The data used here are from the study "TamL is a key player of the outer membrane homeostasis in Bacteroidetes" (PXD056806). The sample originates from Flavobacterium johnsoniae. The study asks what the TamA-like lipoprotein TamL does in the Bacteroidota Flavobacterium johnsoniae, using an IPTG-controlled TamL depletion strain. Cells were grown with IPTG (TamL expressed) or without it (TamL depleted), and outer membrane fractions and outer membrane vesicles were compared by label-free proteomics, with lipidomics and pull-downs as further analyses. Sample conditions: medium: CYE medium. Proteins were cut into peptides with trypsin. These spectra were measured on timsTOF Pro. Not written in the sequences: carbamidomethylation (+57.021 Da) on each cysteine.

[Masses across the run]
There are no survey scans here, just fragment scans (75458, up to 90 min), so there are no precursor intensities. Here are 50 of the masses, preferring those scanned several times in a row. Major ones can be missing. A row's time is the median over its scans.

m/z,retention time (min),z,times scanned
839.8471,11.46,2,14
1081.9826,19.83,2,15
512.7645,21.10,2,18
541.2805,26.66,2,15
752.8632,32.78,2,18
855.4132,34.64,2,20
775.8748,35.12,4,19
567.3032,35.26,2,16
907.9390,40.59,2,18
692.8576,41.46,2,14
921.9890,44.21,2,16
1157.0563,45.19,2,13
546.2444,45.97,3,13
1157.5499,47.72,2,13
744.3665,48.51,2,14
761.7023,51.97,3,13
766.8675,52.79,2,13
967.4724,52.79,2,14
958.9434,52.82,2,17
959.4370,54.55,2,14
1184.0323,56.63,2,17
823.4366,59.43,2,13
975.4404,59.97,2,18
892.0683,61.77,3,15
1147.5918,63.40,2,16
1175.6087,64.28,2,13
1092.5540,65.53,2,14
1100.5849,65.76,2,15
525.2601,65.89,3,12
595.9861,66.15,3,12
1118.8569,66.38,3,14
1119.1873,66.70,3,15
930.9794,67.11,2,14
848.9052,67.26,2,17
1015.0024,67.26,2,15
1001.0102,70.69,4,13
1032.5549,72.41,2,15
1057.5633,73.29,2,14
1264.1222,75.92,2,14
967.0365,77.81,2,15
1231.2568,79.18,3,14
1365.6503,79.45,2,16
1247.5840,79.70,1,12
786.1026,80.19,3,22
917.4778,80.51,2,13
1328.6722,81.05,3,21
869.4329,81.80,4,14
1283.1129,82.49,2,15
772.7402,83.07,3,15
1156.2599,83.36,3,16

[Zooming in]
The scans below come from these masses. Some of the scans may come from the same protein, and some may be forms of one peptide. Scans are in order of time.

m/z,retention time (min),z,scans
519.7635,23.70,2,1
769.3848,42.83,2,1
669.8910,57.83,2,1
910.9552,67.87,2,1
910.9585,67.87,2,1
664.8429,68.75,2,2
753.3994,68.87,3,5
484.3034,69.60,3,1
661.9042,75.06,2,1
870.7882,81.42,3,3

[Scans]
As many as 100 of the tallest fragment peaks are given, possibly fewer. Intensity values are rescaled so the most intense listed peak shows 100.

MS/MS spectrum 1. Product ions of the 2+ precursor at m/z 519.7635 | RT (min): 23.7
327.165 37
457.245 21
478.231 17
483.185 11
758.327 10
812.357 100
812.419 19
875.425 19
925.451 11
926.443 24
ID: LLGGYGSSER, strong
Annotated peaks: {"478.231": "y4", "812.357": "y8", "925.451": "y9"}

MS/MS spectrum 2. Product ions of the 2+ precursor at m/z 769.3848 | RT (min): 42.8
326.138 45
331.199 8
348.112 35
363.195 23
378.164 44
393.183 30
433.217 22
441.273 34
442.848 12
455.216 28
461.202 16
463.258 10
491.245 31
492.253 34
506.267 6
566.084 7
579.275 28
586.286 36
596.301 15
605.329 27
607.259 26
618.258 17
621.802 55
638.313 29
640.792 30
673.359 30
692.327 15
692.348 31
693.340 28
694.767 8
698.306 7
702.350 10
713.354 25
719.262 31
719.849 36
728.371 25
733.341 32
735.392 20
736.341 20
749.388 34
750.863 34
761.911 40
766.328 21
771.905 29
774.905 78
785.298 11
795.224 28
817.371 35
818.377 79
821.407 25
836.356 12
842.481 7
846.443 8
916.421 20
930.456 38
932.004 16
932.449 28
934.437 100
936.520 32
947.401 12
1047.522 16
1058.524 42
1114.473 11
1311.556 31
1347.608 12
ID: VYDLLNQNQSTSR, very strong
Annotated peaks: {"363.195": "y3", "692.327": "y6", "934.437": "y8", "1047.522": "y9", "638.313": "y11^2", "719.849": "y12^2", "378.164": "b3", "491.245": "b4", "846.443": "b7", "916.421": "y8-H2O"}

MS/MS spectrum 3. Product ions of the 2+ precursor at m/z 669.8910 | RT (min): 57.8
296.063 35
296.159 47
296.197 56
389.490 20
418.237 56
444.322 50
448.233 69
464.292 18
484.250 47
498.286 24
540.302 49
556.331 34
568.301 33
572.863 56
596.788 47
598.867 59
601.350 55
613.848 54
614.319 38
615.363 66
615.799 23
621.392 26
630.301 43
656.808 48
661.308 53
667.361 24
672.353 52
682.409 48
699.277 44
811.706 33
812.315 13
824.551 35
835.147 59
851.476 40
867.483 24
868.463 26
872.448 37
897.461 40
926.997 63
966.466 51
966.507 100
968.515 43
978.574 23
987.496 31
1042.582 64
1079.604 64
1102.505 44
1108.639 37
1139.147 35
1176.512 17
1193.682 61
ID: LRPDANVEALLK, strong
Annotated peaks: {"444.322": "y4", "667.361": "b6", "448.233": "b8^2", "966.507": "b9", "1079.604": "b10", "540.302": "b10^2", "556.331": "y5-NH3"}

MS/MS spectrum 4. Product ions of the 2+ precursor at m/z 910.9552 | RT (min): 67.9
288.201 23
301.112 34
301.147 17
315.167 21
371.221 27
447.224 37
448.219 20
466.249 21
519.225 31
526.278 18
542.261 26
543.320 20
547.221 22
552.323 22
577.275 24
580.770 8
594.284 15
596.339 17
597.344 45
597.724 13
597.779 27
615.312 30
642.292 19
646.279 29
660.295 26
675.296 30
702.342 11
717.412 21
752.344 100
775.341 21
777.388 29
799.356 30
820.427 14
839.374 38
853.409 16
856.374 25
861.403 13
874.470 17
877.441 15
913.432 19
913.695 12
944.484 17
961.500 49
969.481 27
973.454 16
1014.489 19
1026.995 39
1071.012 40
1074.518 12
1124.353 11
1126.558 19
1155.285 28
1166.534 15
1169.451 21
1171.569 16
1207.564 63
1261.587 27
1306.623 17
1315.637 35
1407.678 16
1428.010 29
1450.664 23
ID: VNSLTVFAEGTSPDDLR, very strong
Annotated peaks: {"288.201": "y2", "615.312": "y5", "702.342": "y6", "1207.564": "y11", "1306.623": "y12", "1407.678": "y13", "301.147": "b3", "961.500": "b9", "596.339": "b6-H2O", "944.484": "b9-NH3"}

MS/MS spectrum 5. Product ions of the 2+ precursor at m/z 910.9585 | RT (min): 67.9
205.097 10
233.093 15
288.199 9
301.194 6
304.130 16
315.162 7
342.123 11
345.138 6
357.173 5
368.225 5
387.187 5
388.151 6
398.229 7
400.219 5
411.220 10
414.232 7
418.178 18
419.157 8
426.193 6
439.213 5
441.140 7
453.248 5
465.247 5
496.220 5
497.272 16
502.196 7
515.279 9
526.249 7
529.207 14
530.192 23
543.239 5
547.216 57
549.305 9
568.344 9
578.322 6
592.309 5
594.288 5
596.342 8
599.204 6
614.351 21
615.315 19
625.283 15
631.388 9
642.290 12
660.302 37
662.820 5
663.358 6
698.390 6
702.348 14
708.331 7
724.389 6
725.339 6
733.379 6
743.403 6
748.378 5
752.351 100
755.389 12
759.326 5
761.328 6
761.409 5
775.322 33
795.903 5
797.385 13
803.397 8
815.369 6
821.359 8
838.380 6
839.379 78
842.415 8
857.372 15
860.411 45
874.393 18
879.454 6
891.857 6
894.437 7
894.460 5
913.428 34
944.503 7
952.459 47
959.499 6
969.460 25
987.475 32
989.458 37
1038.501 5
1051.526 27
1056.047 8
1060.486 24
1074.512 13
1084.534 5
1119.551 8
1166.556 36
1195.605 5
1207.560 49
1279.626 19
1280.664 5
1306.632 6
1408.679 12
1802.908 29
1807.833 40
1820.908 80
Same precursor as scan 4 and at about the same time. The peaks in common include scan 4's y2, y5, y6, y11 and y12.
ID: VNSLTVFAEGTSPDDLR, very strong
Annotated peaks: {"288.199": "y2", "615.315": "y5", "702.348": "y6", "803.397": "y7", "860.411": "y8", "989.458": "y9", "1060.486": "y10", "1207.560": "y11", "1306.632": "y12", "414.232": "b4", "515.279": "b5", "614.351": "b6", "761.409": "b7", "1119.551": "b11", "842.415": "y8-H2O", "497.272": "b5-H2O", "596.342": "b6-H2O", "743.403": "b7-H2O", "1820.908": "precursor"}

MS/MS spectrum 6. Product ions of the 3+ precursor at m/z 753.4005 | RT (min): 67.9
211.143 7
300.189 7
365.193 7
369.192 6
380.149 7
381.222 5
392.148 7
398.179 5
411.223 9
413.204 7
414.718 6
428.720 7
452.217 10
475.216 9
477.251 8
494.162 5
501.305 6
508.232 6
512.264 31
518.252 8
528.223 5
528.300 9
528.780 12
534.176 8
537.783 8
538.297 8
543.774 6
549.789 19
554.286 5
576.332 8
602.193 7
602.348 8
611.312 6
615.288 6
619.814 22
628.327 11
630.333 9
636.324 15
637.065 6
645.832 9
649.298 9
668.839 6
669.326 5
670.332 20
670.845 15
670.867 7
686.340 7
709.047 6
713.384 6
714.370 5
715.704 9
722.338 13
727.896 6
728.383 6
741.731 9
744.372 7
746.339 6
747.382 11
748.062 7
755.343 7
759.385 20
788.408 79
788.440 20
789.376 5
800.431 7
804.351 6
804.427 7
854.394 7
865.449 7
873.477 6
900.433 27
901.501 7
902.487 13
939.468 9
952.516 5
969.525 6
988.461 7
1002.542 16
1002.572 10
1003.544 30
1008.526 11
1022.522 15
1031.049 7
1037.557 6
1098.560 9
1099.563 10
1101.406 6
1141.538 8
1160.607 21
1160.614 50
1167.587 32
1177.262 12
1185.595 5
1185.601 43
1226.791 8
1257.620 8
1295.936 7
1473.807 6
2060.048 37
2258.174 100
ID: VVTEKDSPIESATIYLMHPK, very strong
Annotated peaks: {"381.222": "y3", "512.264": "y4", "788.408": "y6", "901.501": "y7", "1002.542": "y8", "1160.614": "y10", "2060.048": "y18", "300.189": "b3", "759.385": "b7", "428.720": "b8^2", "969.525": "b9", "1098.560": "b10", "549.789": "b10^2", "1185.601": "b11", "939.468": "b17^2", "528.780": "y9-NH3^2", "636.324": "y11-H2O^2", "411.223": "b4-H2O", "952.516": "b9-NH3", "1167.587": "b11-H2O", "619.814": "b12-H2O^2", "670.332": "b13-H2O^2", "670.845": "b13-NH3^2", "865.449": "b16-NH3^2", "747.382": "precursor-H2O^3", "2258.174": "precursor", "211.143": "internal-PI", "413.204": "internal-DSPI", "1099.563": "b10 iso1"}

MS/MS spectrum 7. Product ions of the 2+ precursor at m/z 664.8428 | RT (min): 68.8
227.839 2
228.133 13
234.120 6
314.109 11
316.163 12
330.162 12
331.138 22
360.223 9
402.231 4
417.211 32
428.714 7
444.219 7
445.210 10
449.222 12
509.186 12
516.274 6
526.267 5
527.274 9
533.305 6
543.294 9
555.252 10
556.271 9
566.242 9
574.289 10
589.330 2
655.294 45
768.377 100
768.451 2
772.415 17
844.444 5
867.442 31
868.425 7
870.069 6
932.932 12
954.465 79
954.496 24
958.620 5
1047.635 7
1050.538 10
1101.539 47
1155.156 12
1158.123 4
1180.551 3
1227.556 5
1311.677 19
ID: LNFSVITDYEK, very strong
Annotated peaks: {"655.294": "y5", "768.377": "y6", "867.442": "y7", "954.465": "y8", "1101.539": "y9", "228.133": "b2", "444.219": "b4-H2O", "445.210": "b4-NH3", "543.294": "b5-H2O", "330.162": "internal-ITD", "509.186": "internal-TDYE"}

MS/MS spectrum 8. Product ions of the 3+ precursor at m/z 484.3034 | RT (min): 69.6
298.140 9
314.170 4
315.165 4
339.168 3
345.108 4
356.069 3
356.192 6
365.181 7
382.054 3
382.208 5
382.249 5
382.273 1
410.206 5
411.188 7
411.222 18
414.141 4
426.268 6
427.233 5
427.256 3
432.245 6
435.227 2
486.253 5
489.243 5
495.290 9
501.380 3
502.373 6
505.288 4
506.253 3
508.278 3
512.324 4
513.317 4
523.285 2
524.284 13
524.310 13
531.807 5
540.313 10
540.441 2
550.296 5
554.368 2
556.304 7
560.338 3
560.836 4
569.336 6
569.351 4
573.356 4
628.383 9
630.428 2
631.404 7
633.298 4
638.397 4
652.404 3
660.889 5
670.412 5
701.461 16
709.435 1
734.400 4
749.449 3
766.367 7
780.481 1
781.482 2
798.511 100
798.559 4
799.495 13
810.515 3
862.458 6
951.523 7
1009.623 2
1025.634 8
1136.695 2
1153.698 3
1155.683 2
ID: IALQNLPAELIKK, very strong
Annotated peaks: {"501.380": "y4", "630.428": "y5", "701.461": "y6", "798.511": "y7", "1025.634": "y9", "513.317": "y9^2", "1153.698": "y10", "426.268": "b4", "540.313": "b5", "781.482": "y7-NH3", "660.889": "y12-NH3^2", "523.285": "b5-NH3", "512.324": "a5", "298.140": "internal-PAE", "314.170": "internal-AEL", "356.192": "internal-LQN", "411.222": "internal-LPAE", "427.233": "internal-ALQN", "427.256": "internal-AELI", "524.310": "internal-PAELI", "652.404": "internal-PAELIK"}

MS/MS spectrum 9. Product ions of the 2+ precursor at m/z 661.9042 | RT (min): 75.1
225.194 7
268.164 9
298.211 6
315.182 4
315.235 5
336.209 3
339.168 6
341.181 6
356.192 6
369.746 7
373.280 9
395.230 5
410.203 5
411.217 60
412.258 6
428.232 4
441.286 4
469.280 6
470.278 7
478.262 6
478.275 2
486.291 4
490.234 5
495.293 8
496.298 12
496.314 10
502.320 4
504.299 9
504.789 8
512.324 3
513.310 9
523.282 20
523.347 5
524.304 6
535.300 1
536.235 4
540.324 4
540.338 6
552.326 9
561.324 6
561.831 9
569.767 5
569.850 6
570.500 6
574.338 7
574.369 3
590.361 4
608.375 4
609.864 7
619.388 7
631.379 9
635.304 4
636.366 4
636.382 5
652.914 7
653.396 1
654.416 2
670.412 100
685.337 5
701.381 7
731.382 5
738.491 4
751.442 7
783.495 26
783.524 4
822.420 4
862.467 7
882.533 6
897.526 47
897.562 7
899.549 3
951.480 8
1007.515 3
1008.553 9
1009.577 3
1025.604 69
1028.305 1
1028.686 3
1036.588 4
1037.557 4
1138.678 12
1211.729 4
Relative to scan 8, the neutral mass is about 128.09 Da lighter. Shifted by that mass: scan 8's y4 to 373.280 (y3 here), y7 to 670.412 (y6 here), y9 to 897.526 (y8 here), y10 to 1025.604 (y9 here).
ID: IALQNLPAELIK, very strong
Annotated peaks: {"373.280": "y3", "502.320": "y4", "670.412": "y6", "783.495": "y7", "897.526": "y8", "1025.604": "y9", "513.310": "y9^2", "1138.678": "y10", "569.850": "y10^2", "298.211": "b3", "653.396": "b6", "1008.553": "y9-NH3", "504.299": "y9-H2O^2", "504.789": "y9-NH3^2", "561.324": "y10-NH3^2", "523.282": "b5-NH3", "636.366": "b6-NH3", "356.192": "internal-LQN", "524.304": "internal-PAELI"}

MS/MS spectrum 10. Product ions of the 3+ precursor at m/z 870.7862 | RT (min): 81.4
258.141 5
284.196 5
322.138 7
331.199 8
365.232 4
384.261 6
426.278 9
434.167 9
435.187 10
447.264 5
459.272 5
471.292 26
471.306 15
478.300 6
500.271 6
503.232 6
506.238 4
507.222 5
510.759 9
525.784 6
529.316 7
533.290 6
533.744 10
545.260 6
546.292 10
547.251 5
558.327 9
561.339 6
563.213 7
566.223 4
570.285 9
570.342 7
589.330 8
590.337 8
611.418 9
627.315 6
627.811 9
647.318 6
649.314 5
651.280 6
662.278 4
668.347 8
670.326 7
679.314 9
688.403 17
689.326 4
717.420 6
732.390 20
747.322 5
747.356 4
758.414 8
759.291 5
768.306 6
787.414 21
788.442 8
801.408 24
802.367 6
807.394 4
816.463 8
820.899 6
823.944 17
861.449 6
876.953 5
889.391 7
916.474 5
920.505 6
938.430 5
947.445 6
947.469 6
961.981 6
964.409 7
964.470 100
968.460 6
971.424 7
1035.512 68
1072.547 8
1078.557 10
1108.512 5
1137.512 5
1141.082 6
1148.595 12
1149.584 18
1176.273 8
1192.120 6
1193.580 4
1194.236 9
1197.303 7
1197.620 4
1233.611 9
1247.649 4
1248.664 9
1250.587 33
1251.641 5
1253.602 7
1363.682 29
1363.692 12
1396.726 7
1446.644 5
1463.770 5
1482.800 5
ID: IALQYVQDFDGLVIAYSQDPNIK, very strong
Annotated peaks: {"471.292": "y4", "801.408": "y7", "964.470": "y8", "1035.512": "y9", "1148.595": "y10", "1247.649": "y11", "961.981": "y17^2", "426.278": "b4", "589.330": "b5", "688.403": "b6", "816.463": "b7", "1078.557": "b9", "1193.580": "b10", "1250.587": "b11", "1363.692": "b12", "947.445": "y8-NH3", "561.339": "a5", "284.196": "internal-VIA", "322.138": "internal-AYS"}

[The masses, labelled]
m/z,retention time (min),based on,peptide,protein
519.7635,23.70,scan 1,LLGGYGSSER,Outer membrane protein beta-barrel domain-containing protein (A5FNE1)
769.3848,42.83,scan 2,VYDLLNQNQSTSR,Outer membrane protein beta-barrel domain-containing protein (A5FNE1)
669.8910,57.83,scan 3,LRPDANVEALLK,Outer membrane protein beta-barrel domain-containing protein (A5FNE1)
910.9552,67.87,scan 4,VNSLTVFAEGTSPDDLR,Outer membrane protein beta-barrel domain-containing protein (A5FNE1)
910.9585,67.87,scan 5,VNSLTVFAEGTSPDDLR,Outer membrane protein beta-barrel domain-containing protein (A5FNE1)
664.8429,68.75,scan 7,LNFSVITDYEK,Outer membrane protein beta-barrel domain-containing protein (A5FNE1)
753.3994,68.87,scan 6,VVTEKDSPIESATIYLMHPK,Outer membrane protein beta-barrel domain-containing protein (A5FNE1)
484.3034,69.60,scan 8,IALQNLPAELIKK,Outer membrane protein beta-barrel domain-containing protein (A5FNE1)
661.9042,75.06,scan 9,IALQNLPAELIK,Outer membrane protein beta-barrel domain-containing protein (A5FNE1)
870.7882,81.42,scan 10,IALQYVQDFDGLVIAYSQDPNIK,Amidohydrolase (A5FH47)

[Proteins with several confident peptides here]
- Scans 1, 2, 3, 4, 5, 6, 7, 8 and 9: 8 peptides of Outer membrane protein beta-barrel domain-containing protein (Fjoh_0241, A5FNE1). These scans cover residues 54-73, 164-175, 212-224, 265-274, 489-505, 534-544 and 882-894 of its 929 residues.